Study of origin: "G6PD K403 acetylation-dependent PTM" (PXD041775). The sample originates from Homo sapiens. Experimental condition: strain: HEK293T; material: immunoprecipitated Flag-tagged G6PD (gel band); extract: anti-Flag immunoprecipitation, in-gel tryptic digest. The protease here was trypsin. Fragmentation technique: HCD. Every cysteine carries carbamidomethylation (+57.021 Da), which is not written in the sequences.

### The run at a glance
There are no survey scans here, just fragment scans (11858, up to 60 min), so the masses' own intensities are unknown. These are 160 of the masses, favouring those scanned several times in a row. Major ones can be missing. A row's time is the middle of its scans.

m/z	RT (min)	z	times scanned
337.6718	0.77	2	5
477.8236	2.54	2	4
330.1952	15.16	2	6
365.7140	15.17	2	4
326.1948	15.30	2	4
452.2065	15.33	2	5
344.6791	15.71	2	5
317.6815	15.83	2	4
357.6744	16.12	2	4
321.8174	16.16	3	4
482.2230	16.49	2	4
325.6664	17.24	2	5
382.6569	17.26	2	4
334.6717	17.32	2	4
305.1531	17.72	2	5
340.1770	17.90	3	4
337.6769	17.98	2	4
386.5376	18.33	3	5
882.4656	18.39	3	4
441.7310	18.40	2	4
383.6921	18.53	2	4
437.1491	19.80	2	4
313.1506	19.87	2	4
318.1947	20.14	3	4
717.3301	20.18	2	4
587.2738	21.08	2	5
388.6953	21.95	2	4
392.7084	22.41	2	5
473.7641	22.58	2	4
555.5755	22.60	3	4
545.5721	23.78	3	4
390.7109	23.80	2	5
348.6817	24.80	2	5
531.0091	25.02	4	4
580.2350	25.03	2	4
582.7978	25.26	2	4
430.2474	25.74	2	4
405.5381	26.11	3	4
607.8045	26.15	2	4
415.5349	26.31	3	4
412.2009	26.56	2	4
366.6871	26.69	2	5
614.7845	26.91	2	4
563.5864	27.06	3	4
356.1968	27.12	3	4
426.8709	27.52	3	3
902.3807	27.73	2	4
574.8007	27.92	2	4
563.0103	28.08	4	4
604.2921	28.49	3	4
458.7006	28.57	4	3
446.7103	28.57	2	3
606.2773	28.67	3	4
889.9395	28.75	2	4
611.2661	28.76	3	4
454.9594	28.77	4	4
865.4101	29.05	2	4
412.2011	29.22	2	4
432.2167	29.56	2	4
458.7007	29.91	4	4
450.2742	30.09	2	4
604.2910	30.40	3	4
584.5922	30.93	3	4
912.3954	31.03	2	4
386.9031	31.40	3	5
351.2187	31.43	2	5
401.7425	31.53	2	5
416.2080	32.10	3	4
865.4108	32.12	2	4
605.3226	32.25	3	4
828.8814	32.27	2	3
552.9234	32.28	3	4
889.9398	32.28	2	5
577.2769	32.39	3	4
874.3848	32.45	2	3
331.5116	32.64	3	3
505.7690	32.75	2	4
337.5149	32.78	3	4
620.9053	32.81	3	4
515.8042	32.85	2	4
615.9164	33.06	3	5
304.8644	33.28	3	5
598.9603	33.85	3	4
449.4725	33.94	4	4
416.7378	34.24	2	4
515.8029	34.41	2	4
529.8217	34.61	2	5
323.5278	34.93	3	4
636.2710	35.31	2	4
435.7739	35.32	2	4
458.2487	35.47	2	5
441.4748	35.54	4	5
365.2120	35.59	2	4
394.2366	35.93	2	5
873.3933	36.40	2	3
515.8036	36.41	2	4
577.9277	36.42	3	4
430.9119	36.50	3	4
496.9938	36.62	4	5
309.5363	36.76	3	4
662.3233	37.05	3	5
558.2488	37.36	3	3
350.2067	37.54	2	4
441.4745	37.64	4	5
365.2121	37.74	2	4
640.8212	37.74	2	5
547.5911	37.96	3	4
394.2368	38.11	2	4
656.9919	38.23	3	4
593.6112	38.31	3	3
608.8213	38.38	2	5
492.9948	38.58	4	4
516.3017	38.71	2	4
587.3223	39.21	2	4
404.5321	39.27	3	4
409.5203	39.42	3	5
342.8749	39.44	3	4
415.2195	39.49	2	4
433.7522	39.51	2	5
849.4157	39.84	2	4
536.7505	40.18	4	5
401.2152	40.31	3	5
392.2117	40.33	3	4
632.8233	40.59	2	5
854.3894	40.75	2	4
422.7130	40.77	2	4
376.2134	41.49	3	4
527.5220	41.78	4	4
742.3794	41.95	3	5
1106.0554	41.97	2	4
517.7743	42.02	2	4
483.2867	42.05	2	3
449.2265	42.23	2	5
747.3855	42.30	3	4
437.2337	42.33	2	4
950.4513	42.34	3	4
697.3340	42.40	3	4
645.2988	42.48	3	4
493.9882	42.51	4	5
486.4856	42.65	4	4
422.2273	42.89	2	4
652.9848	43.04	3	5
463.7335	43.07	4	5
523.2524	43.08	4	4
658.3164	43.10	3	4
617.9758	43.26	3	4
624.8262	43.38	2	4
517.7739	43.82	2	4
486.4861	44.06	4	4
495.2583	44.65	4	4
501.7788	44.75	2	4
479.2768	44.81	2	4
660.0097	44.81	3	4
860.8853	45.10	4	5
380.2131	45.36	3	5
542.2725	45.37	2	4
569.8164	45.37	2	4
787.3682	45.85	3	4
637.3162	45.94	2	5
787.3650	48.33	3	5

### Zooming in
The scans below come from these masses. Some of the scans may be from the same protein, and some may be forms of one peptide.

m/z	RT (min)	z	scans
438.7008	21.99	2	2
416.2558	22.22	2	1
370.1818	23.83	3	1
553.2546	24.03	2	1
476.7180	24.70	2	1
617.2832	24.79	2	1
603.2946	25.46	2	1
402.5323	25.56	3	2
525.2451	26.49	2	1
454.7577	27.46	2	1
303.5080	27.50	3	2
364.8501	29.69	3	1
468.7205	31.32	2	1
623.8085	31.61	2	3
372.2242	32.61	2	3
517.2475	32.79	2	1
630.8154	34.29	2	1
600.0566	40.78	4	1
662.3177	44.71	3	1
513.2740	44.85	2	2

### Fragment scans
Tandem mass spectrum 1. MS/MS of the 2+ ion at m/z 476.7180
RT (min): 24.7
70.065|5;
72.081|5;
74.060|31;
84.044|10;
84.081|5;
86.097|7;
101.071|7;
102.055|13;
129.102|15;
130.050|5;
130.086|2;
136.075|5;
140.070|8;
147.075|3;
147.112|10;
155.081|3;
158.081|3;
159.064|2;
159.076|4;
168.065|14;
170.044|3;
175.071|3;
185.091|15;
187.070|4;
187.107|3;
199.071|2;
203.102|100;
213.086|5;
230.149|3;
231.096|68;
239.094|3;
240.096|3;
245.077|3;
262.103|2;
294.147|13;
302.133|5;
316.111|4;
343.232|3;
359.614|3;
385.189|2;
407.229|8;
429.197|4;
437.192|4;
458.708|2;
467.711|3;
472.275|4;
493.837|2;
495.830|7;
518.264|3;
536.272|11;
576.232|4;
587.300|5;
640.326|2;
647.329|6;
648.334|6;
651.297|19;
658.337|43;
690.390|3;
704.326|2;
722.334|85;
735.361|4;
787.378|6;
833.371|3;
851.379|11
Plausible peptides:
1. TEADELM(ox)K (confident)
Protein: Glucose-6-phosphate 1-dehydrogenase (G6PD, P11413)
Assignments:
m/z 203.102: a2
m/z 722.334: y6
m/z 231.096: b2
m/z 658.337: y6-CH4SO
m/z 74.060: a1
m/z 651.297: y5
m/z 129.102: y1-H2O
m/z 102.055: E immonium
m/z 294.147: y2
m/z 851.379: y7
m/z 536.272: y4
m/z 147.112: y1
m/z 84.044: E-H2O immonium
m/z 407.229: y3
m/z 86.097: L/I immonium
m/z 787.378: y7-CH4SO
m/z 84.081: K-NH3 immonium
m/z 213.086: b2-H2O
m/z 587.300: y5-CH4SO
m/z 302.133: b3
m/z 187.070: int AD
m/z 472.275: y4-CH4SO
m/z 429.197: int ADEL
m/z 316.111: int EAD
m/z 159.076: int AD-CO
m/z 230.149: y2-CH4SO
m/z 343.232: y3-CH4SO
m/z 518.264: y4-H2O
m/z 245.077: int DE
m/z 467.711: parent-H2O 2+
m/z 833.371: y7-H2O
m/z 704.326: y6-H2O
m/z 130.086: y1-NH3

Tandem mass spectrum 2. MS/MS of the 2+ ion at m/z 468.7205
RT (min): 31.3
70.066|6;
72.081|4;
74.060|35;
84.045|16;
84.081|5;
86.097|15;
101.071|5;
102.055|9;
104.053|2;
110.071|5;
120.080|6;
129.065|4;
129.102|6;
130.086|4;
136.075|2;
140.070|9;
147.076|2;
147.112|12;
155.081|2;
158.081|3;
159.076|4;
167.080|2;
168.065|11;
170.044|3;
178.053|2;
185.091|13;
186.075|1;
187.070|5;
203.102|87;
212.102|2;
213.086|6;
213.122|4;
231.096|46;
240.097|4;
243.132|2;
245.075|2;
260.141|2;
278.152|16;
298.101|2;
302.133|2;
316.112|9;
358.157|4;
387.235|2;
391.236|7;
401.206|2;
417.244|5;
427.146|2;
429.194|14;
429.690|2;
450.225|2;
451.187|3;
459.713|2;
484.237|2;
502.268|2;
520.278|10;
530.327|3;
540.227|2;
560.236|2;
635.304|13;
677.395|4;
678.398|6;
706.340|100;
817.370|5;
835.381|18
Compared with scan 1, this peptide measures about 16.00 Da lighter. The peaks in common include that scan's b2, b3 and y1. Shifted by that mass: scan 1's y2 to 278.152, y3 to 391.236, y4 to 520.278, y5 to 635.304, y6 to 706.340.
Plausible peptides:
1. TEADELMK (confident)
Protein: Glucose-6-phosphate 1-dehydrogenase (G6PD, P11413)
Assignments:
m/z 706.340: y6
m/z 203.102: a2
m/z 231.096: b2
m/z 74.060: a1
m/z 835.381: y7
m/z 278.152: y2
m/z 84.045: E-H2O immonium
m/z 86.097: L/I immonium
m/z 429.194: int ADEL
m/z 635.304: y5
m/z 147.112: y1
m/z 520.278: y4
m/z 102.055: E immonium
m/z 316.112: int EAD
m/z 391.236: y3
m/z 129.102: y1-H2O
m/z 213.086: b2-H2O
m/z 187.070: int AD
m/z 817.370: y7-H2O
m/z 84.081: K-NH3 immonium
m/z 159.076: int AD-CO
m/z 130.086: y1-NH3
m/z 358.157: int DEL
m/z 245.075: int DE
m/z 104.053: M immonium
m/z 459.713: parent-H2O 2+
m/z 302.133: b3
m/z 502.268: y4-H2O
m/z 260.141: y2-H2O
m/z 243.132: int EL
m/z 298.101: int EAD-H2O

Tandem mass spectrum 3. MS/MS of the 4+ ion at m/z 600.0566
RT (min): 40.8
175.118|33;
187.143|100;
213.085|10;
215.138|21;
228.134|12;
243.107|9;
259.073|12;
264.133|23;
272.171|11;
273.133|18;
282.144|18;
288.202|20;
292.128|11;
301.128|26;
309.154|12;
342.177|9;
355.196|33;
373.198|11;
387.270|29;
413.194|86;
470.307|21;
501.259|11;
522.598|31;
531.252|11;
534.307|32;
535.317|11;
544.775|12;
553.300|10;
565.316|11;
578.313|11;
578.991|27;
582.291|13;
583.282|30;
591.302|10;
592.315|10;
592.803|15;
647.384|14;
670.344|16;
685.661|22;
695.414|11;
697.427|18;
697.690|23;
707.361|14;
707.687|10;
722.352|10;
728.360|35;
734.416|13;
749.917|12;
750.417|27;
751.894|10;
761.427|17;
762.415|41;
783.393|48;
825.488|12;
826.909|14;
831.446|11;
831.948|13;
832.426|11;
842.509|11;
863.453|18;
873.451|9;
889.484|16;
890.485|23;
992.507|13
Plausible peptides:
1. TLKPGTM(ox)SPESFLEEAQIM(ox)KK (confident)
Protein: Tyrosine-protein kinase Fyn (FYN, P06241)
Assignments:
m/z 187.143: a2
m/z 783.393: y13 2+
m/z 728.360: y19 3+
m/z 522.598: y13 3+
m/z 685.661: y18 3+
m/z 215.138: b2
m/z 863.453: y7
m/z 670.344: y11 2+
m/z 826.909: y14 2+
m/z 734.416: y6
m/z 992.507: y8
m/z 544.775: y9-NH3 2+
m/z 535.317: y4
m/z 373.198: b7 2+
m/z 832.426: b8
m/z 553.300: y9 2+

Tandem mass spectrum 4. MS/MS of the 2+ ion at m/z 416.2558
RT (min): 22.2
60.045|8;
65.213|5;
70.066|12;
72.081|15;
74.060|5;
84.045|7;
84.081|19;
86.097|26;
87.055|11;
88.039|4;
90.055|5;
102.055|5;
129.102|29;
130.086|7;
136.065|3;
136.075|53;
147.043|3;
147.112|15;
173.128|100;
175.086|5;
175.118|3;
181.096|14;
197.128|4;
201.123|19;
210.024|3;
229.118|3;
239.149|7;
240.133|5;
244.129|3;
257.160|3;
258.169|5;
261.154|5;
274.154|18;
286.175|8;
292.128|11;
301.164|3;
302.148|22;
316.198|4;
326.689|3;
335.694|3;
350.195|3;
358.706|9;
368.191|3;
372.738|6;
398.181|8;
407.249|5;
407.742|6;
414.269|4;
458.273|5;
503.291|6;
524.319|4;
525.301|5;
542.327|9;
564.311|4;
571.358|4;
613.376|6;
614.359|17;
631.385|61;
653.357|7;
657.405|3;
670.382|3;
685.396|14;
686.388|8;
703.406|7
Plausible peptides:
1. SITRINK (fairly confident)
Protein: Beta-casein (CSN2, P02666, Bos taurus), a common contaminant
Assignments:
m/z 173.128: a2
m/z 631.385: y5
m/z 129.102: y1-H2O
m/z 86.097: L/I immonium
m/z 84.081: K-NH3 immonium
m/z 201.123: b2
m/z 614.359: y5-NH3
m/z 147.112: y1
m/z 685.396: b6
m/z 87.055: N immonium
m/z 60.045: a1
m/z 130.086: y1-NH3
m/z 407.742: parent-NH3 2+
m/z 372.738: y6 2+
m/z 613.376: y5-H2O
m/z 74.060: T immonium
m/z 458.273: b4
m/z 261.154: y2
m/z 407.249: parent-H2O 2+
m/z 316.198: y5 2+
m/z 571.358: b5
m/z 257.160: y4-NH3 2+
m/z 244.129: y2-NH3
m/z 657.405: a6

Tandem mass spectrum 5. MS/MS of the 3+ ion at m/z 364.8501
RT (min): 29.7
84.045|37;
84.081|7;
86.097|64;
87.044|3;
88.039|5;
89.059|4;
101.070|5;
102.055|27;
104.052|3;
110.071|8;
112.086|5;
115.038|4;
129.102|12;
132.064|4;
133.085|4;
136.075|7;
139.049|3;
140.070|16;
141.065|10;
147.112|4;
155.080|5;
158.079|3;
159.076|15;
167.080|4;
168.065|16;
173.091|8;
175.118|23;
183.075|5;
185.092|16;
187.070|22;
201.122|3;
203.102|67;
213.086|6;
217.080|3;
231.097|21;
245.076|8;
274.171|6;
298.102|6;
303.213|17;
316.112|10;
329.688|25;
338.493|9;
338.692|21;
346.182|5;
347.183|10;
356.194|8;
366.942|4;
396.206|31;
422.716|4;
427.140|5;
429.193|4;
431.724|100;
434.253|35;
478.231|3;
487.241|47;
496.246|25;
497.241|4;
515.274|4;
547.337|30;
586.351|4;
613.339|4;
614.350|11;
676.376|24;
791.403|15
Relative to scan 2, the neutral mass is about 156.10 Da heavier. Recurring here: scan 2's b2. Shifted by that mass: that scan's y1 to 303.213 (y2 here), y2 to 434.253 (y3 here), y3 to 547.337 (y4 here), y4 to 676.376 (y5 here), y5 to 791.403 (y6 here).
Plausible peptides:
1. TEADELMKR (confident)
Protein: Glucose-6-phosphate 1-dehydrogenase (G6PD, P11413)
Assignments:
m/z 431.724: y7 2+
m/z 203.102: a2
m/z 86.097: L/I immonium
m/z 487.241: y8-H2O 2+
m/z 84.045: E-H2O immonium
m/z 434.253: y3
m/z 396.206: y6 2+
m/z 547.337: y4
m/z 102.055: E immonium
m/z 496.246: y8 2+
m/z 329.688: y5-H2O 2+
m/z 676.376: y5
m/z 175.118: y1
m/z 187.070: int AD
m/z 231.097: b2
m/z 338.692: y5 2+
m/z 303.213: y2
m/z 791.403: y6
m/z 159.076: int AD-CO
m/z 316.112: int EAD
m/z 245.076: int DE
m/z 84.081: K-NH3 immonium
m/z 274.171: y4 2+
m/z 213.086: b2-H2O
m/z 298.102: int EAD-H2O
m/z 112.086: R-NH3 immonium
m/z 88.039: D immonium
m/z 422.716: y7-H2O 2+
m/z 429.193: int ADEL
m/z 104.052: M immonium
m/z 217.080: int DE-CO

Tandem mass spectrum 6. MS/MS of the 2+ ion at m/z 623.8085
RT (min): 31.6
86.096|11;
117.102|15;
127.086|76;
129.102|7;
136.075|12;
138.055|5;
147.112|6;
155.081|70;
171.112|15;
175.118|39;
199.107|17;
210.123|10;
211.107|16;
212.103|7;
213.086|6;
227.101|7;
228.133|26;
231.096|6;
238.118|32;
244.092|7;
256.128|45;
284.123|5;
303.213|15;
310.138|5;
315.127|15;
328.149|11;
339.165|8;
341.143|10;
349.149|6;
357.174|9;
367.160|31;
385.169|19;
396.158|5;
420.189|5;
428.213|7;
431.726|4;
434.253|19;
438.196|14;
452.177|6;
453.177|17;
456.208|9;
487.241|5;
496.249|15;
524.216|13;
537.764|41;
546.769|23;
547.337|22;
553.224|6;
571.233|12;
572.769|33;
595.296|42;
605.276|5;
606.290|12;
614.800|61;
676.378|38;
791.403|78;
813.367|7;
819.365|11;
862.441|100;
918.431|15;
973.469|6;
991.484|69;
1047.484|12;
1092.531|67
Against scan 5, this peptide measures about 154.07 Da heavier. Shared peaks include that scan's y1, y2, y3, y4, y5, y6, y7 2+ and y8 2+. Moved by the same mass: scan 5's b2 to 385.169 (b4 here).
Plausible peptides:
1. GPTEADELMKR (confident)
Protein: Glucose-6-phosphate 1-dehydrogenase (G6PD, P11413)
Assignments:
m/z 862.441: y7
m/z 791.403: y6
m/z 127.086: a2
m/z 155.081: b2
m/z 991.484: y8
m/z 1092.531: y9
m/z 614.800: parent-H2O 2+
m/z 256.128: b3
m/z 595.296: y10 2+
m/z 537.764: y9-H2O 2+
m/z 175.118: y1
m/z 676.378: y5
m/z 238.118: b3-H2O
m/z 367.160: b4-H2O
m/z 228.133: a3
m/z 546.769: y9 2+
m/z 547.337: y4
m/z 385.169: b4
m/z 434.253: y3
m/z 199.107: int PT
m/z 171.112: int PT-CO
m/z 496.249: y8 2+
m/z 303.213: y2
m/z 438.196: b5-H2O
m/z 571.233: b6
m/z 328.149: int PTE
m/z 86.096: L/I immonium
m/z 357.174: a4
m/z 456.208: b5
m/z 428.213: a5
m/z 973.469: y8-H2O
m/z 553.224: b6-H2O
m/z 231.096: int TE
m/z 213.086: int TE-H2O
m/z 487.241: y8-H2O 2+
m/z 310.138: int PTE-H2O
m/z 431.726: y7 2+

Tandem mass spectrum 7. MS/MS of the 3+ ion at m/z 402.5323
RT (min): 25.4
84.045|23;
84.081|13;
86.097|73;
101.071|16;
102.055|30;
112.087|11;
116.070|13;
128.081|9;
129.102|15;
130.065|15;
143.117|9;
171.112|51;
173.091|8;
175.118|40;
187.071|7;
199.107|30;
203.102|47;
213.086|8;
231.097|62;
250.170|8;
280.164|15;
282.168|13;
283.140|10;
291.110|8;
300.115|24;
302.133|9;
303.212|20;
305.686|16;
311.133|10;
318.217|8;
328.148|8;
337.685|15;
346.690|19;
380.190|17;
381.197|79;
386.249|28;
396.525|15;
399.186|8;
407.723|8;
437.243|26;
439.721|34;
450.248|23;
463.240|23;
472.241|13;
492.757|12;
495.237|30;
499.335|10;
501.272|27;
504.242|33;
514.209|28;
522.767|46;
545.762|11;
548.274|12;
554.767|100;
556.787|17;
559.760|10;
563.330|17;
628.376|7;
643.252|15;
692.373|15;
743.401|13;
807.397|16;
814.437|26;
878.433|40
Plausible peptides:
1. PTEADELM(ox)KR (confident)
Protein: Glucose-6-phosphate 1-dehydrogenase (G6PD, P11413)
Assignments:
m/z 554.767: y9 2+
m/z 381.197: parent-CH4SO 3+
m/z 86.097: L/I immonium
m/z 231.097: int TE
m/z 171.112: a2
m/z 203.102: int TE-CO
m/z 522.767: y9-CH4SO 2+
m/z 878.433: y7
m/z 175.118: y1
m/z 439.721: y7 2+
m/z 504.242: y8 2+
m/z 102.055: E immonium
m/z 199.107: b2
m/z 495.237: y8-H2O 2+
m/z 514.209: b5
m/z 386.249: y3-CH4SO
m/z 814.437: y7-CH4SO
m/z 450.248: y3
m/z 84.045: E-H2O immonium
m/z 303.212: y2
m/z 346.690: y5 2+
m/z 563.330: y4
m/z 807.397: y6
m/z 692.373: y5
m/z 643.252: b6
m/z 337.685: y5-H2O 2+
m/z 396.525: parent-H2O 3+
m/z 743.401: y6-CH4SO
m/z 84.081: K-NH3 immonium
m/z 472.241: y8-CH4SO 2+
m/z 282.168: y4 2+
m/z 545.762: y9-H2O 2+
m/z 112.087: R-NH3 immonium
m/z 499.335: y4-CH4SO
m/z 302.133: int TEA
m/z 407.723: y7-CH4SO 2+
m/z 250.170: y4-CH4SO 2+
m/z 213.086: int TE-H2O
m/z 328.148: b3
m/z 399.186: b4
m/z 187.071: int AD
m/z 628.376: y5-CH4SO

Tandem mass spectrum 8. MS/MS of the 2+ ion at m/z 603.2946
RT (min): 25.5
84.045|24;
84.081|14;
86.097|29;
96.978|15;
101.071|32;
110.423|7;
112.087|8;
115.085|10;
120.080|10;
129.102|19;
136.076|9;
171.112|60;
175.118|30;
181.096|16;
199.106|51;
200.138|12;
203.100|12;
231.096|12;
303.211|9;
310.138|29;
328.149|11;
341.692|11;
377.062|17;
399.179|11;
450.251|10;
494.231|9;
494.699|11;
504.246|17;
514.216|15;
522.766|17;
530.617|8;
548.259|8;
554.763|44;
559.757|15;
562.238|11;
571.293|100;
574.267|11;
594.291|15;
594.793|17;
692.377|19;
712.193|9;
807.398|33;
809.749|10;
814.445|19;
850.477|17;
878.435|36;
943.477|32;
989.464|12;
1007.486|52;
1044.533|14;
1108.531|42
Same neutral mass as scan 7, at another charge and at about the same time. Recurring here: that scan's y1, y2, y3, y5, y6, y7, y8 2+ and y9 2+.
Plausible peptides:
1. PTEADELM(ox)KR (confident)
Protein: Glucose-6-phosphate 1-dehydrogenase (G6PD, P11413)
Assignments:
m/z 571.293: parent-CH4SO 2+
m/z 171.112: a2
m/z 1007.486: y8
m/z 199.106: b2
m/z 554.763: y9 2+
m/z 1108.531: y9
m/z 878.435: y7
m/z 807.398: y6
m/z 943.477: y8-CH4SO
m/z 175.118: y1
m/z 86.097: L/I immonium
m/z 310.138: b3-H2O
m/z 84.045: E-H2O immonium
m/z 692.377: y5
m/z 504.246: y8 2+
m/z 594.793: parent-NH3 2+
m/z 522.766: y9-CH4SO 2+
m/z 181.096: b2-H2O
m/z 514.216: b5
m/z 594.291: parent-H2O 2+
m/z 1044.533: y9-CH4SO
m/z 84.081: K-NH3 immonium
m/z 989.464: y8-H2O
m/z 203.100: int TE-CO
m/z 231.096: int TE
m/z 328.149: b3
m/z 450.251: y3
m/z 303.211: y2
m/z 112.087: R-NH3 immonium

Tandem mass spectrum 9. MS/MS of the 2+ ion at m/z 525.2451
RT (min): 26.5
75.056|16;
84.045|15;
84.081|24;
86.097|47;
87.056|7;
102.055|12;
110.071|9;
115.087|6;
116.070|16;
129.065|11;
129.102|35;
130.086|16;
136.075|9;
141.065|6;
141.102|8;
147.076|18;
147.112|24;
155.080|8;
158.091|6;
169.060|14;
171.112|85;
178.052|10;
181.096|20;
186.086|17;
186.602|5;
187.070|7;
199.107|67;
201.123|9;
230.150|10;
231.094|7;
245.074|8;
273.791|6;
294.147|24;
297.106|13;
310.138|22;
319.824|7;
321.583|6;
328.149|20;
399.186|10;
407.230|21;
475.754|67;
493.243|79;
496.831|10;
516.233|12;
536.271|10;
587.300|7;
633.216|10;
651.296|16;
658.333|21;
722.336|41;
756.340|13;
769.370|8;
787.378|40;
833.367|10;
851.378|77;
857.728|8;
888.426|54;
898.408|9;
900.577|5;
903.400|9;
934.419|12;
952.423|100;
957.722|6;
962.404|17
Compared with scan 1, this peptide measures about 97.05 Da heavier. Recurring here: that scan's y1, y2, y3, y4, y5, y6 and y7. Moved by the same mass: scan 1's b2 to 328.149 (b3 here), b3 to 399.186 (b4 here).
Plausible peptides:
1. PTEADELM(ox)K (confident)
Protein: Glucose-6-phosphate 1-dehydrogenase (G6PD, P11413)
Assignments:
m/z 952.423: y8
m/z 171.112: a2
m/z 493.243: parent-CH4SO 2+
m/z 851.378: y7
m/z 199.107: b2
m/z 888.426: y8-CH4SO
m/z 86.097: L/I immonium
m/z 722.336: y6
m/z 787.378: y7-CH4SO
m/z 129.102: y1-H2O
m/z 84.081: K-NH3 immonium
m/z 147.112: y1
m/z 294.147: y2
m/z 310.138: b3-H2O
m/z 658.333: y6-CH4SO
m/z 407.230: y3
m/z 181.096: b2-H2O
m/z 328.149: b3
m/z 651.296: y5
m/z 130.086: y1-NH3
m/z 84.045: E-H2O immonium
m/z 756.340: b7
m/z 516.233: parent-H2O 2+
m/z 934.419: y8-H2O
m/z 102.055: E immonium
m/z 536.271: y4
m/z 399.186: b4
m/z 833.367: y7-H2O
m/z 230.150: y2-CH4SO
m/z 245.074: int DE
m/z 231.094: int TE
m/z 587.300: y5-CH4SO
m/z 187.070: int AD

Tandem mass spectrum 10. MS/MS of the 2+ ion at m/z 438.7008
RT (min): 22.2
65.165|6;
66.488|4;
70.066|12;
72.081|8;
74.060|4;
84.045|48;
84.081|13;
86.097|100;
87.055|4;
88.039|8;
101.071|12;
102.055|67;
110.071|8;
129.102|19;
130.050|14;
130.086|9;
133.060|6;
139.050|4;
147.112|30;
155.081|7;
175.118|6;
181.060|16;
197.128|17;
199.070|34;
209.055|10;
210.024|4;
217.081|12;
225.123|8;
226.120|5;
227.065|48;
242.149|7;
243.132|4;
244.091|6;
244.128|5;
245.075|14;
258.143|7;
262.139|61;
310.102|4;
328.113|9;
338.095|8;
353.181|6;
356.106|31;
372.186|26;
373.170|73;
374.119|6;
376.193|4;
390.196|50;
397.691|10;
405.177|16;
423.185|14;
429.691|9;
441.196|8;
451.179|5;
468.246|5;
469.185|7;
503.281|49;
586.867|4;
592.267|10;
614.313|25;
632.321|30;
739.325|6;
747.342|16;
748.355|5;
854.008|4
Plausible peptides:
1. EDELQDK (confident)
Protein: Beta-casein (CSN2, P02666, Bos taurus), a common contaminant
Assignments:
m/z 86.097: L/I immonium
m/z 373.170: y3-NH3
m/z 102.055: a1
m/z 262.139: y2
m/z 390.196: y3
m/z 503.281: y4
m/z 84.045: E-H2O immonium
m/z 227.065: b2-H2O
m/z 356.106: b3-H2O
m/z 632.321: y5
m/z 147.112: y1
m/z 372.186: y3-H2O
m/z 614.313: y5-H2O
m/z 129.102: y1-H2O
m/z 747.342: y6
m/z 245.075: b2
m/z 84.081: K-NH3 immonium
m/z 217.081: a2
m/z 101.071: Q immonium
m/z 429.691: parent-H2O 2+
m/z 130.086: y1-NH3
m/z 225.123: int EL-H2O
m/z 88.039: D immonium
m/z 242.149: int LQ
m/z 469.185: b4-H2O
m/z 244.091: int QD
m/z 374.119: b3
m/z 244.128: y2-H2O
m/z 243.132: int EL

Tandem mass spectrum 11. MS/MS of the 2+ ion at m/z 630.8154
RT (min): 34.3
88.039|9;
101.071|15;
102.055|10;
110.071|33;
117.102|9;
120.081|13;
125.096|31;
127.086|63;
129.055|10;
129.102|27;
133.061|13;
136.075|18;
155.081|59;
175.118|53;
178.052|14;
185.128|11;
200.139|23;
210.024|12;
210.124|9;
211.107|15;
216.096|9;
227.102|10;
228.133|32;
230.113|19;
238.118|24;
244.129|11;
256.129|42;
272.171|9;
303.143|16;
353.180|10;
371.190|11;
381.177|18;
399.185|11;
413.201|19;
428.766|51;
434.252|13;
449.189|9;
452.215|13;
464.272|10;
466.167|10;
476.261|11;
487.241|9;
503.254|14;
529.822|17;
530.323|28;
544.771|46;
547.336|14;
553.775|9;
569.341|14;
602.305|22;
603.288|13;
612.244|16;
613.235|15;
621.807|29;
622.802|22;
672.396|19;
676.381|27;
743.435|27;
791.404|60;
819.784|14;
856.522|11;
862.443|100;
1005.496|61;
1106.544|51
Compared with scan 6, the neutral mass is about 14.01 Da heavier. Recurring here: scan 6's b2, b3, y1, y3, y4, y5, y6 and y7. Shifted by that mass, divided by the ion's charge: that scan's b4 to 399.185, y8 to 1005.496, y8 2+ to 503.254, y9 to 1106.544, y9 2+ to 553.775.
Plausible peptides:
1. GPTE(me)ADELMKR (fairly confident)
Protein: Glucose-6-phosphate 1-dehydrogenase (G6PD, P11413)
Assignments:
m/z 862.443: y7
m/z 127.086: a2
m/z 1005.496: y8
m/z 791.404: y6
m/z 155.081: b2
m/z 175.118: y1
m/z 1106.544: y9
m/z 544.771: y9-H2O 2+
m/z 256.129: b3
m/z 228.133: a3
m/z 621.807: parent-H2O 2+
m/z 676.381: y5
m/z 238.118: b3-H2O
m/z 602.305: y10 2+
m/z 413.201: int PTE(me)A
m/z 381.177: b4-H2O
m/z 547.336: y4
m/z 503.254: y8 2+
m/z 434.252: y3
m/z 452.215: b5-H2O
m/z 371.190: a4
m/z 399.185: b4
m/z 102.055: E immonium
m/z 88.039: D immonium
m/z 553.775: y9 2+

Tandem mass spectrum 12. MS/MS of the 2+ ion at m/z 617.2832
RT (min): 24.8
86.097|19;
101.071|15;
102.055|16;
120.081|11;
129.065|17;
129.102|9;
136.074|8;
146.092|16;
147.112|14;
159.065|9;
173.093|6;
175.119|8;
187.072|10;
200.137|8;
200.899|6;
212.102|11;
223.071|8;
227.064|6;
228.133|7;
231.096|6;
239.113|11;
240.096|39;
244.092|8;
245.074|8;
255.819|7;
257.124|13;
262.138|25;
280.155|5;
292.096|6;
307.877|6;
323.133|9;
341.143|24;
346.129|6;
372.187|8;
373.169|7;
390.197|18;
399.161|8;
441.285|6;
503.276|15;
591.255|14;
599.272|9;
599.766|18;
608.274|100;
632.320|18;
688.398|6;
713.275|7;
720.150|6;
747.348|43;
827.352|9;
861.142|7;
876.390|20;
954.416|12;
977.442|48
Compared with scan 10, the neutral mass is about 357.16 Da heavier. Recurring here: that scan's y1, y2, y3, y4, y5 and y6.
Plausible peptides:
1. QQTEDELQDK (confident)
Protein: Beta-casein (CSN2, P02666, Bos taurus), a common contaminant
Assignments:
m/z 608.274: parent-H2O 2+
m/z 977.442: y8
m/z 747.348: y6
m/z 240.096: b2-NH3
m/z 262.138: y2
m/z 341.143: b3-NH3
m/z 876.390: y7
m/z 86.097: L/I immonium
m/z 390.197: y3
m/z 632.320: y5
m/z 102.055: E immonium
m/z 503.276: y4
m/z 101.071: a1
m/z 147.112: y1
m/z 257.124: b2
m/z 954.416: b8-H2O
m/z 239.113: b2-H2O
m/z 129.102: y1-H2O
m/z 372.187: y3-H2O
m/z 244.092: int QD
m/z 245.074: int ED
m/z 713.275: b6-H2O
m/z 373.169: y3-NH3
m/z 231.096: int TE
m/z 227.064: int ED-H2O

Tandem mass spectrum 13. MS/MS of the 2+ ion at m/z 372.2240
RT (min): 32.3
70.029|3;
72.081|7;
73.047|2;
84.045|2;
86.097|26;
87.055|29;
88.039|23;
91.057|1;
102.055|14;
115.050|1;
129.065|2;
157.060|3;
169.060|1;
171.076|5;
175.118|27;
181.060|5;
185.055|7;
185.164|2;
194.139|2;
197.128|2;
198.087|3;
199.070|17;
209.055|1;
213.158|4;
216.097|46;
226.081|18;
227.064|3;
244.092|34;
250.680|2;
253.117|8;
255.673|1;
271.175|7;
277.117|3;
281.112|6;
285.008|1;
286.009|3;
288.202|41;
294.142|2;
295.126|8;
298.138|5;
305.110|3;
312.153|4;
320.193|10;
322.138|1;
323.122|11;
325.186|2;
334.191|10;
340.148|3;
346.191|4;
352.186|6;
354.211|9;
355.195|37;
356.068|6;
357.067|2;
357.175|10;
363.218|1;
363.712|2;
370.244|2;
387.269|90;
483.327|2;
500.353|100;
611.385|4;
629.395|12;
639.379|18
Plausible peptides:
1. GADLVIR (leaning)
2. DAVAVIR (doubtful)
Assignments (best match):
m/z 500.353: y4
m/z 387.269: y3
m/z 216.097: a3
m/z 288.202: y2
m/z 244.092: b3
m/z 175.118: y1
m/z 86.097: L/I immonium
m/z 88.039: D immonium
m/z 226.081: b3-H2O
m/z 357.175: b4
m/z 72.081: V immonium
m/z 271.175: y2-NH3
m/z 213.158: int LV
m/z 185.164: int LV-CO
m/z 363.712: parent-NH3 2+
m/z 129.065: b2
m/z 483.327: y4-NH3
m/z 250.680: y4 2+
m/z 370.244: y3-NH3
m/z 363.218: parent-H2O 2+

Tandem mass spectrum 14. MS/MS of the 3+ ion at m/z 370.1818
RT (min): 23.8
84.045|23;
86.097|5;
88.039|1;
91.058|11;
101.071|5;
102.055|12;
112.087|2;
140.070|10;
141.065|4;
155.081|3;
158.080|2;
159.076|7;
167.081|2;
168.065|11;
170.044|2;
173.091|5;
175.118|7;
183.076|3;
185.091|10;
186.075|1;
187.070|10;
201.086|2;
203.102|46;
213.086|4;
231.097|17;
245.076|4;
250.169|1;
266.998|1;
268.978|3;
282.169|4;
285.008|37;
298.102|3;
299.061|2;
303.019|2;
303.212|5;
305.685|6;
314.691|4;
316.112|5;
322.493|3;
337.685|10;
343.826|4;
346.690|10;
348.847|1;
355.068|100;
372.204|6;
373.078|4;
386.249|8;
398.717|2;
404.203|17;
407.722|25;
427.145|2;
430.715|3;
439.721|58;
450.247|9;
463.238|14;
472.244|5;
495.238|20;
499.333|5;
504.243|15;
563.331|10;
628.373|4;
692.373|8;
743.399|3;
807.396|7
Relative to scan 5, the neutral mass is about 16.00 Da heavier. The peaks in common include that scan's b2, y1 and y2. Shifted by that mass, divided by the ion's charge: that scan's y3 to 450.247, y4 to 563.331, y4 2+ to 282.169, y5 to 692.373, y5 2+ to 346.690.
Plausible peptides:
1. TEADELM(ox)KR (confident)
Protein: Glucose-6-phosphate 1-dehydrogenase (G6PD, P11413)
Assignments:
m/z 439.721: y7 2+
m/z 203.102: a2
m/z 407.722: y7-CH4SO 2+
m/z 84.045: E-H2O immonium
m/z 495.238: y8-H2O 2+
m/z 231.097: b2
m/z 404.203: y6 2+
m/z 504.243: y8 2+
m/z 102.055: E immonium
m/z 346.690: y5 2+
m/z 187.070: int AD
m/z 563.331: y4
m/z 337.685: y5-H2O 2+
m/z 450.247: y3
m/z 692.373: y5
m/z 386.249: y3-CH4SO
m/z 175.118: y1
m/z 807.396: y6
m/z 159.076: int AD-CO
m/z 372.204: y6-CH4SO 2+
m/z 472.244: y8-CH4SO 2+
m/z 173.091: int EA-CO
m/z 303.212: y2
m/z 316.112: int EAD
m/z 499.333: y4-CH4SO
m/z 86.097: L/I immonium
m/z 245.076: int DE
m/z 213.086: b2-H2O
m/z 628.373: y5-CH4SO
m/z 282.169: y4 2+
m/z 314.691: y5-CH4SO 2+
m/z 743.399: y6-CH4SO
m/z 183.076: int EA-H2O
m/z 430.715: y7-H2O 2+
m/z 298.102: int EAD-H2O
m/z 201.086: int EA
m/z 112.087: R-NH3 immonium
m/z 348.847: parent-CH4SO 3+
m/z 250.169: y4-CH4SO 2+
m/z 88.039: D immonium

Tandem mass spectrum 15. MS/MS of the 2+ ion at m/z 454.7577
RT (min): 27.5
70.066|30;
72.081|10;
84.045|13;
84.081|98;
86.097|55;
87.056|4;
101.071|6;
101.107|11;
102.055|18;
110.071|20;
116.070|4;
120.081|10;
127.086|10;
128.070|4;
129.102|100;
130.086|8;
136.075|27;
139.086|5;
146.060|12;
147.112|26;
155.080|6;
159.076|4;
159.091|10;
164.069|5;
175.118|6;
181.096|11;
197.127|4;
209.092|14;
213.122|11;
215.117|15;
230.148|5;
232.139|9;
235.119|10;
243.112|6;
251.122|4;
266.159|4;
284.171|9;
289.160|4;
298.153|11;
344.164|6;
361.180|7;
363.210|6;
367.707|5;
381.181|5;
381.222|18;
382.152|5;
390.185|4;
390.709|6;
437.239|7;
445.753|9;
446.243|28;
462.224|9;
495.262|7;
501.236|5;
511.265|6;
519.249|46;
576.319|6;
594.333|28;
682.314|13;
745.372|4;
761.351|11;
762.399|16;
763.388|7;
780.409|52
Plausible peptides:
1. KWVNPHK (confident)
Protein: Glucose-6-phosphate 1-dehydrogenase (G6PD, P11413)
Assignments:
m/z 129.102: y1-H2O
m/z 84.081: K-NH3 immonium
m/z 780.409: y6
m/z 70.066: P immonium
m/z 446.243: parent-NH3 2+
m/z 594.333: y5
m/z 147.112: y1
m/z 110.071: H immonium
m/z 381.222: y3
m/z 762.399: b6
m/z 101.107: a1
m/z 298.153: b2-NH3
m/z 159.091: W immonium
m/z 72.081: V immonium
m/z 284.171: y2
m/z 445.753: parent-H2O 2+
m/z 130.086: y1-NH3
m/z 763.388: y6-NH3
m/z 495.262: y4
m/z 511.265: b4-NH3
m/z 363.210: y3-H2O
m/z 390.709: y6 2+
m/z 266.159: y2-H2O
m/z 87.056: N immonium
m/z 289.160: y5-NH3 2+
m/z 745.372: b6-NH3

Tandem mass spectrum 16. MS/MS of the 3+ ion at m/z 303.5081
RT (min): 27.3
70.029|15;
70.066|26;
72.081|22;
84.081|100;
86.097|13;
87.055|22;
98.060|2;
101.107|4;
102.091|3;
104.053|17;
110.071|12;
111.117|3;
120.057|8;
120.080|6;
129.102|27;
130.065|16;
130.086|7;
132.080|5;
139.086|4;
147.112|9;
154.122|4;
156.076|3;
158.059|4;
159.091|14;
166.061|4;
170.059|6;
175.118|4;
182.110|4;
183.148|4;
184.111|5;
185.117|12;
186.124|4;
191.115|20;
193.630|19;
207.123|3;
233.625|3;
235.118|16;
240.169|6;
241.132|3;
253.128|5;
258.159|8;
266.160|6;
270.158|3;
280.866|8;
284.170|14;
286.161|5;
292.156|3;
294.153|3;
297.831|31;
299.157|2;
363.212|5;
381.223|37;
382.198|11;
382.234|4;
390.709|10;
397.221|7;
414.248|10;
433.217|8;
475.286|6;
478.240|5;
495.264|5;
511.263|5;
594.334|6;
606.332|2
The same neutral mass as scan 15, in a different charge state and at about the same time. Shared peaks include scan 15's y1, y2, y3, y4, y5 and y6 2+.
Plausible peptides:
1. KWVNPHK (confident)
Protein: Glucose-6-phosphate 1-dehydrogenase (G6PD, P11413)
Assignments:
m/z 84.081: K-NH3 immonium
m/z 381.223: y3
m/z 297.831: parent-NH3 3+
m/z 129.102: y1-H2O
m/z 70.066: P immonium
m/z 87.055: N immonium
m/z 72.081: V immonium
m/z 191.115: y3 2+
m/z 159.091: W immonium
m/z 284.170: y2
m/z 110.071: H immonium
m/z 382.198: y6-NH3 2+
m/z 390.709: y6 2+
m/z 414.248: b3
m/z 147.112: y1
m/z 130.086: y1-NH3
m/z 397.221: b3-NH3
m/z 266.160: y2-H2O
m/z 594.334: y5
m/z 478.240: y4-NH3
m/z 495.264: y4
m/z 511.263: b4-NH3
m/z 363.212: y3-H2O
m/z 101.107: a1

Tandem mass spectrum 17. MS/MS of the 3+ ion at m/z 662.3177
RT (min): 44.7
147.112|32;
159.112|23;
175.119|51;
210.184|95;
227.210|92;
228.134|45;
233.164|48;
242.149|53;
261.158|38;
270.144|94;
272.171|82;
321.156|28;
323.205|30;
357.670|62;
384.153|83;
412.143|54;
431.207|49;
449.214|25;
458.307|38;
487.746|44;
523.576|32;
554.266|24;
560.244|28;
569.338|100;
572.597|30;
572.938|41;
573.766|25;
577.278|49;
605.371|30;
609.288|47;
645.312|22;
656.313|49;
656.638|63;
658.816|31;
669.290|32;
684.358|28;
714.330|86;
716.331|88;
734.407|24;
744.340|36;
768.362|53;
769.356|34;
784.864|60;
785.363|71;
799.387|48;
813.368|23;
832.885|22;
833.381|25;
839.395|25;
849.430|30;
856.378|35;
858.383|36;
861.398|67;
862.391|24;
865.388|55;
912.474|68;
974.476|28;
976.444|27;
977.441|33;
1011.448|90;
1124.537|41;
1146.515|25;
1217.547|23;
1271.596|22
Plausible peptides: not identified

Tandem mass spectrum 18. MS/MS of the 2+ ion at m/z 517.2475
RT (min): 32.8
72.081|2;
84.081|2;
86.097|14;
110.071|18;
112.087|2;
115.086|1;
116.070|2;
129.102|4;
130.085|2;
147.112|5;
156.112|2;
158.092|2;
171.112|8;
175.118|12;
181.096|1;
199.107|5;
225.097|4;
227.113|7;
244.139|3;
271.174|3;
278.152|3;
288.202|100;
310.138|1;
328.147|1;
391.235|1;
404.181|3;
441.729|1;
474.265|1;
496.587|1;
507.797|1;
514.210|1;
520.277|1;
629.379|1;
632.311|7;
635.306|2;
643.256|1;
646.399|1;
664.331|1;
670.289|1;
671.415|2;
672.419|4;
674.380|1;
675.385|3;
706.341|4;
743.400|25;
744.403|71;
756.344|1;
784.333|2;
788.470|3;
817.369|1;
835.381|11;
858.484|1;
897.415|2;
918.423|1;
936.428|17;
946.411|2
Compared with scan 9, the neutral mass is about 16.00 Da lighter. The peaks in common include scan 9's b2, b3, b7 and y1. Moved by the same mass: that scan's y2 to 278.152, y3 to 391.235, y4 to 520.277, y5 to 635.306, y6 to 706.341.
Plausible peptides:
1. PTEADELMK (confident)
Protein: Glucose-6-phosphate 1-dehydrogenase (G6PD, P11413)
Assignments:
m/z 936.428: y8
m/z 86.097: L/I immonium
m/z 835.381: y7
m/z 171.112: a2
m/z 199.107: b2
m/z 147.112: y1
m/z 706.341: y6
m/z 129.102: y1-H2O
m/z 278.152: y2
m/z 130.085: y1-NH3
m/z 635.306: y5
m/z 84.081: K-NH3 immonium
m/z 310.138: b3-H2O
m/z 817.369: y7-H2O
m/z 643.256: b6
m/z 391.235: y3
m/z 514.210: b5
m/z 328.147: b3
m/z 520.277: y4
m/z 918.423: y8-H2O
m/z 181.096: b2-H2O
m/z 756.344: b7

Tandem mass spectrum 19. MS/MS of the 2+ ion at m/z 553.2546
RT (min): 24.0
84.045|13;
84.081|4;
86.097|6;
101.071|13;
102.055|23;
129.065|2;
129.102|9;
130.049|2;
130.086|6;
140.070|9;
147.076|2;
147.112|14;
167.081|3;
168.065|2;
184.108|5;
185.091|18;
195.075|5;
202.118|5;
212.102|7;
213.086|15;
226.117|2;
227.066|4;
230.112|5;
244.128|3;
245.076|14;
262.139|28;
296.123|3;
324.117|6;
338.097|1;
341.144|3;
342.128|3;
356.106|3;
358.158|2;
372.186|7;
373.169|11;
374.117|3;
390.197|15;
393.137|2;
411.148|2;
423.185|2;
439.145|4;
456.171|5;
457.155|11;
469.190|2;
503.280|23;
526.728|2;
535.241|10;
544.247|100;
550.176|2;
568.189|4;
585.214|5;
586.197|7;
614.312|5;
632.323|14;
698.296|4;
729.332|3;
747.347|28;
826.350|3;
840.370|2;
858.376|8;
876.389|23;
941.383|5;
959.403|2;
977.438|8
Compared with scan 12, this peptide measures about 128.06 Da lighter. The peaks in common include scan 12's y1, y2, y3, y4, y5, y6, y7 and y8.
Plausible peptides:
1. QTEDELQDK (confident)
Protein: Beta-casein (CSN2, P02666, Bos taurus), a common contaminant
Assignments:
m/z 544.247: parent-H2O 2+
m/z 262.139: y2
m/z 747.347: y6
m/z 503.280: y4
m/z 102.055: E immonium
m/z 876.389: y7
m/z 213.086: b2-NH3
m/z 390.197: y3
m/z 147.112: y1
m/z 632.323: y5
m/z 245.076: int ED
m/z 101.071: a1
m/z 84.045: E-H2O immonium
m/z 373.169: y3-NH3
m/z 457.155: b4-NH3
m/z 129.102: y1-H2O
m/z 858.376: y7-H2O
m/z 977.438: y8
m/z 372.186: y3-H2O
m/z 586.197: b5-NH3
m/z 212.102: b2-H2O
m/z 86.097: L/I immonium
m/z 130.086: y1-NH3
m/z 202.118: a2
m/z 230.112: b2
m/z 585.214: b5-H2O
m/z 941.383: b8-H2O
m/z 456.171: b4-H2O
m/z 614.312: y5-H2O
m/z 698.296: b6-H2O
m/z 84.081: K-NH3 immonium
m/z 227.066: int ED-H2O
m/z 342.128: b3-NH3
m/z 356.106: int EDE-H2O
m/z 826.350: b7-H2O
m/z 341.144: b3-H2O
m/z 374.117: int EDE
m/z 729.332: y6-H2O
m/z 244.128: y2-H2O
m/z 358.158: int DEL

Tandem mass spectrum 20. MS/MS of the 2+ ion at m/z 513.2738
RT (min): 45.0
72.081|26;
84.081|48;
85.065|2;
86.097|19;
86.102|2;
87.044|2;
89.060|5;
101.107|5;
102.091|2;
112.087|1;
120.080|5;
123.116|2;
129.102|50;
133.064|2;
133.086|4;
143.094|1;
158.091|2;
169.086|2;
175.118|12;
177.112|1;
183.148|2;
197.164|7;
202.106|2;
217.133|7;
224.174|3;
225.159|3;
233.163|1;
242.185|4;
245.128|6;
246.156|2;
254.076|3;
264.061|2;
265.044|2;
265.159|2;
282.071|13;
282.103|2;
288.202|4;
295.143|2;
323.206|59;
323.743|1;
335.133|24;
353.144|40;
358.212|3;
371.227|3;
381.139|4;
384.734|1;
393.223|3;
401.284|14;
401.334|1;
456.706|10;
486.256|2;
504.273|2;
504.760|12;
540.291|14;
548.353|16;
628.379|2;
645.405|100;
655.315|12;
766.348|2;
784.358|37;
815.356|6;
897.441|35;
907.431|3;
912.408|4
Plausible peptides:
1. KLEM(ox)YGIR (confident)
Protein: FERM, ARHGEF and pleckstrin domain-containing protein 2 (FARP2, O94887)
Assignments:
m/z 84.081: K-NH3 immonium
m/z 784.358: y6
m/z 897.441: y7
m/z 86.097: L/I immonium
m/z 504.760: parent-NH3 2+
m/z 655.315: y5
m/z 175.118: y1
m/z 101.107: a1
m/z 242.185: b2
m/z 288.202: y2
m/z 225.159: b2-NH3
m/z 371.227: b3
m/z 224.174: b2-H2O
m/z 766.348: y6-H2O
m/z 158.091: y1-NH3
m/z 504.273: parent-H2O 2+
m/z 112.087: R-NH3 immonium

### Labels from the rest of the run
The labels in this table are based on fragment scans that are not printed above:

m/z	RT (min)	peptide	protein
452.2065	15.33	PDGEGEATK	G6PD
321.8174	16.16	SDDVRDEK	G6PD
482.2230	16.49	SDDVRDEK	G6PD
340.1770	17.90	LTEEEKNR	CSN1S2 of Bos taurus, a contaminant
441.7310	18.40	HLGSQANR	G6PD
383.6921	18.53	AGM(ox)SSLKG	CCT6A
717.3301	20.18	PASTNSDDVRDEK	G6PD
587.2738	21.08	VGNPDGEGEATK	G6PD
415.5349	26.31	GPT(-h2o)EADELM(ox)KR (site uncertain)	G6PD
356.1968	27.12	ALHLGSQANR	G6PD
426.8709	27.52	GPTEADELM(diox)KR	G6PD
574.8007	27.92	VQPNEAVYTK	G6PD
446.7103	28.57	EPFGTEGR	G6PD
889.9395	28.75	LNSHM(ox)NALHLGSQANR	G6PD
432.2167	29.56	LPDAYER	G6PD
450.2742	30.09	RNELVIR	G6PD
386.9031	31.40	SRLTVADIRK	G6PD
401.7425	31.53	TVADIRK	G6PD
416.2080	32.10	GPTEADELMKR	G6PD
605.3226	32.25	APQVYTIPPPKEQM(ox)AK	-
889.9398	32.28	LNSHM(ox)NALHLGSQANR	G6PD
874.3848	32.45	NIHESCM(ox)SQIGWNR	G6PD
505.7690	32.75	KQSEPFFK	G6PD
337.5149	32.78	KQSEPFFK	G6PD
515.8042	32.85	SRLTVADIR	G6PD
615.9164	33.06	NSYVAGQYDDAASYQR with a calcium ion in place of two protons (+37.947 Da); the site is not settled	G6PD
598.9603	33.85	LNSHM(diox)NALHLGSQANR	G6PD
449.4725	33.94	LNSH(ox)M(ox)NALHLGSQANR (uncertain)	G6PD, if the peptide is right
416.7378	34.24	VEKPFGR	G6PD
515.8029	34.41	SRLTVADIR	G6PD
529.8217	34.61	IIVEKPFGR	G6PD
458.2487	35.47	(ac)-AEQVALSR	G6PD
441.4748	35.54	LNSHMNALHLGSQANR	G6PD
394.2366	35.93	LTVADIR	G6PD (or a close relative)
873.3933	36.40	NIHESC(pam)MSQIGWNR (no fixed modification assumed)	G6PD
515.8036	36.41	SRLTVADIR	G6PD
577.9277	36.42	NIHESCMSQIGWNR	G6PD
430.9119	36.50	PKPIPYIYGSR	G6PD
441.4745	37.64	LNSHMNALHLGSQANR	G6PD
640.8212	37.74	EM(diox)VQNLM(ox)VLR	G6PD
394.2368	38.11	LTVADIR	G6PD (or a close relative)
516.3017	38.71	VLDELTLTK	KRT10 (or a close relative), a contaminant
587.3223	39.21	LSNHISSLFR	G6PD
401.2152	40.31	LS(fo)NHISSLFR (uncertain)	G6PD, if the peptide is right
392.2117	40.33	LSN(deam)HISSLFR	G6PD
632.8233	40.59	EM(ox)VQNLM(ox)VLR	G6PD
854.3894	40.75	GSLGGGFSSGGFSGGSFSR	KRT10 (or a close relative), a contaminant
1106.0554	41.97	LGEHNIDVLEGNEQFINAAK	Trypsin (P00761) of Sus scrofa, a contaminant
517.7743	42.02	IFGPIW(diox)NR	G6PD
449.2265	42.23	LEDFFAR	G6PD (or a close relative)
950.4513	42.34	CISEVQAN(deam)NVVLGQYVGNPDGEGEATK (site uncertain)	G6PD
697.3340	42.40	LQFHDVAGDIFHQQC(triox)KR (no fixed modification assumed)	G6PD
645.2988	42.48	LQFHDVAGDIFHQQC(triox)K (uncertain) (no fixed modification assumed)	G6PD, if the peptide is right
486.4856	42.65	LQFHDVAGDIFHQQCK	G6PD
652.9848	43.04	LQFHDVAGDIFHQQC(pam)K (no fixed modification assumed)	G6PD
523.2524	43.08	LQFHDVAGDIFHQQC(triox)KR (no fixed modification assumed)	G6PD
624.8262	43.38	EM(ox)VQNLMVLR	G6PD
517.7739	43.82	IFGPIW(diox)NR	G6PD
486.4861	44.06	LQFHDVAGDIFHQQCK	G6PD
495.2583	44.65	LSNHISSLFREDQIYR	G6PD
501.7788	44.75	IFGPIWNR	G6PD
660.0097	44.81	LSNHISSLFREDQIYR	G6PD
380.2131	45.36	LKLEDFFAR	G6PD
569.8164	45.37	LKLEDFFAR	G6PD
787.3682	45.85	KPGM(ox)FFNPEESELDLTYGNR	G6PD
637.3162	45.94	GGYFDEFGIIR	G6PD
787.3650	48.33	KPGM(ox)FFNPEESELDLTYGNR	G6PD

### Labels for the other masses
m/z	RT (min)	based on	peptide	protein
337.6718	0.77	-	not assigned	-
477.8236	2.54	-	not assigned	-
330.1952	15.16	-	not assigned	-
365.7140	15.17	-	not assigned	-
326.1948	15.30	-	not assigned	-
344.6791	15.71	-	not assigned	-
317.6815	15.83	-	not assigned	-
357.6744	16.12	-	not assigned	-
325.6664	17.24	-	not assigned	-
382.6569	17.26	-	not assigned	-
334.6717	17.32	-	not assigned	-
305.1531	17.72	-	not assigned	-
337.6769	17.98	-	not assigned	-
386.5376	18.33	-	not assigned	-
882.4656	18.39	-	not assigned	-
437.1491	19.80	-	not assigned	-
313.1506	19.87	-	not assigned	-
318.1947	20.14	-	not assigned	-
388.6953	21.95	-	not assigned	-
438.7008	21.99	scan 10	EDELQDK	CSN2 of Bos taurus, a contaminant
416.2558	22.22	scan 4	SITRINK	CSN2 of Bos taurus, a contaminant
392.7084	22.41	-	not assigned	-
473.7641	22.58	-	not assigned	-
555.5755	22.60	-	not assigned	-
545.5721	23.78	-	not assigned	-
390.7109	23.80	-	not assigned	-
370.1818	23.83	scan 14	TEADELM(ox)KR	G6PD
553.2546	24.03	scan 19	QTEDELQDK	CSN2 of Bos taurus, a contaminant
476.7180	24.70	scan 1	TEADELM(ox)K	G6PD
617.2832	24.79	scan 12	QQTEDELQDK	CSN2 of Bos taurus, a contaminant
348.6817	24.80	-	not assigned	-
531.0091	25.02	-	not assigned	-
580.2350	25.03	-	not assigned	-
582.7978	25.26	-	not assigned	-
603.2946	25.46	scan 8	PTEADELM(ox)KR	G6PD
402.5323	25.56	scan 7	PTEADELM(ox)KR	G6PD
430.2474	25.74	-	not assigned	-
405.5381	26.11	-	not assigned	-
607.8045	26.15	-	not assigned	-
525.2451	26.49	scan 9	PTEADELM(ox)K	G6PD
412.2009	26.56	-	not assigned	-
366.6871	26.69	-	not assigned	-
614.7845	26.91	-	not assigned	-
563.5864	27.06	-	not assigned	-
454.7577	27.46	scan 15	KWVNPHK	G6PD
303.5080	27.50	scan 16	KWVNPHK	G6PD
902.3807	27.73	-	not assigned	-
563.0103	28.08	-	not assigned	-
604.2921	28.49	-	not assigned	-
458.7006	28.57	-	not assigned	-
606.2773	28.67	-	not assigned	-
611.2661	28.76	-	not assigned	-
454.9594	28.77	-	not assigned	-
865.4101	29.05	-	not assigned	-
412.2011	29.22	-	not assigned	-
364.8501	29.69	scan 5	TEADELMKR	G6PD
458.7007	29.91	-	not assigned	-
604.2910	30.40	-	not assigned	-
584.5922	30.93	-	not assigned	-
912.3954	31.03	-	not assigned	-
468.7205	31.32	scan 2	TEADELMK	G6PD
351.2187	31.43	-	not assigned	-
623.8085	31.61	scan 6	GPTEADELMKR	G6PD
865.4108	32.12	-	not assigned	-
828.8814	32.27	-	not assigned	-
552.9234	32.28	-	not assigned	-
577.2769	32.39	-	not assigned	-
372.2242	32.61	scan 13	GADLVIR (uncertain)	-
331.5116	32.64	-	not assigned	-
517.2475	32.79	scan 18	PTEADELMK	G6PD
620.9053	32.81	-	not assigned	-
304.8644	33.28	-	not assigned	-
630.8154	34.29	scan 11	GPTE(me)ADELMKR	G6PD
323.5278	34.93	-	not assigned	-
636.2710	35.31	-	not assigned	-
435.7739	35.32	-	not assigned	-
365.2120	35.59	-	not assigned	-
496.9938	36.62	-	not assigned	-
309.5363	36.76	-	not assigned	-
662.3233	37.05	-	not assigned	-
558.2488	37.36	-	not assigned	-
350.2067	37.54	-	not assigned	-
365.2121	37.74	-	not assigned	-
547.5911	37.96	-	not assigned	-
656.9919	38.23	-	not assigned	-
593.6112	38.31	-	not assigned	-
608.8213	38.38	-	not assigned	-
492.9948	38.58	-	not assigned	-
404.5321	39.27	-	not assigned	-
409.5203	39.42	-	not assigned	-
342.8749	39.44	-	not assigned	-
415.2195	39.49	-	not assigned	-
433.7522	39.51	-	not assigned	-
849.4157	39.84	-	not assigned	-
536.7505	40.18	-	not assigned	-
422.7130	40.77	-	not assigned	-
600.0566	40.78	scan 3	TLKPGTM(ox)SPESFLEEAQIM(ox)KK	FYN
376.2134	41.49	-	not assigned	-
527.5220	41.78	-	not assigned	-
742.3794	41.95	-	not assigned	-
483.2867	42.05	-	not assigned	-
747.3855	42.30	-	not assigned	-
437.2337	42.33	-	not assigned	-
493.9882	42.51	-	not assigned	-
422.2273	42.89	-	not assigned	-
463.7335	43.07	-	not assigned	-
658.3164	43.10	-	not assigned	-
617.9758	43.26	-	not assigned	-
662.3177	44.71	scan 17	not assigned	-
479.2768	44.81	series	probably a PEG-type polymer or detergent, one of a series with steps of C2H4O	-
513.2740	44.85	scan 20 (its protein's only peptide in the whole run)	KLEM(ox)YGIR	FARP2 (rests on one peptide)
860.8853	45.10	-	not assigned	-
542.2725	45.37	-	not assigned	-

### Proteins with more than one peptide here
- Scans 1, 2, 5, 6, 7, 8, 9, 11, 14, 15, 16 and 18: 6 peptides of Glucose-6-phosphate 1-dehydrogenase (G6PD, P11413). These scans cover residues 488-498 and 508-514 of its 515 residues.
- Scans 4, 10, 12 and 19: 4 peptides of Beta-casein (CSN2, P02666, Bos taurus), a common contaminant. These scans cover residues 37-43 and 54-63 of its 224 residues.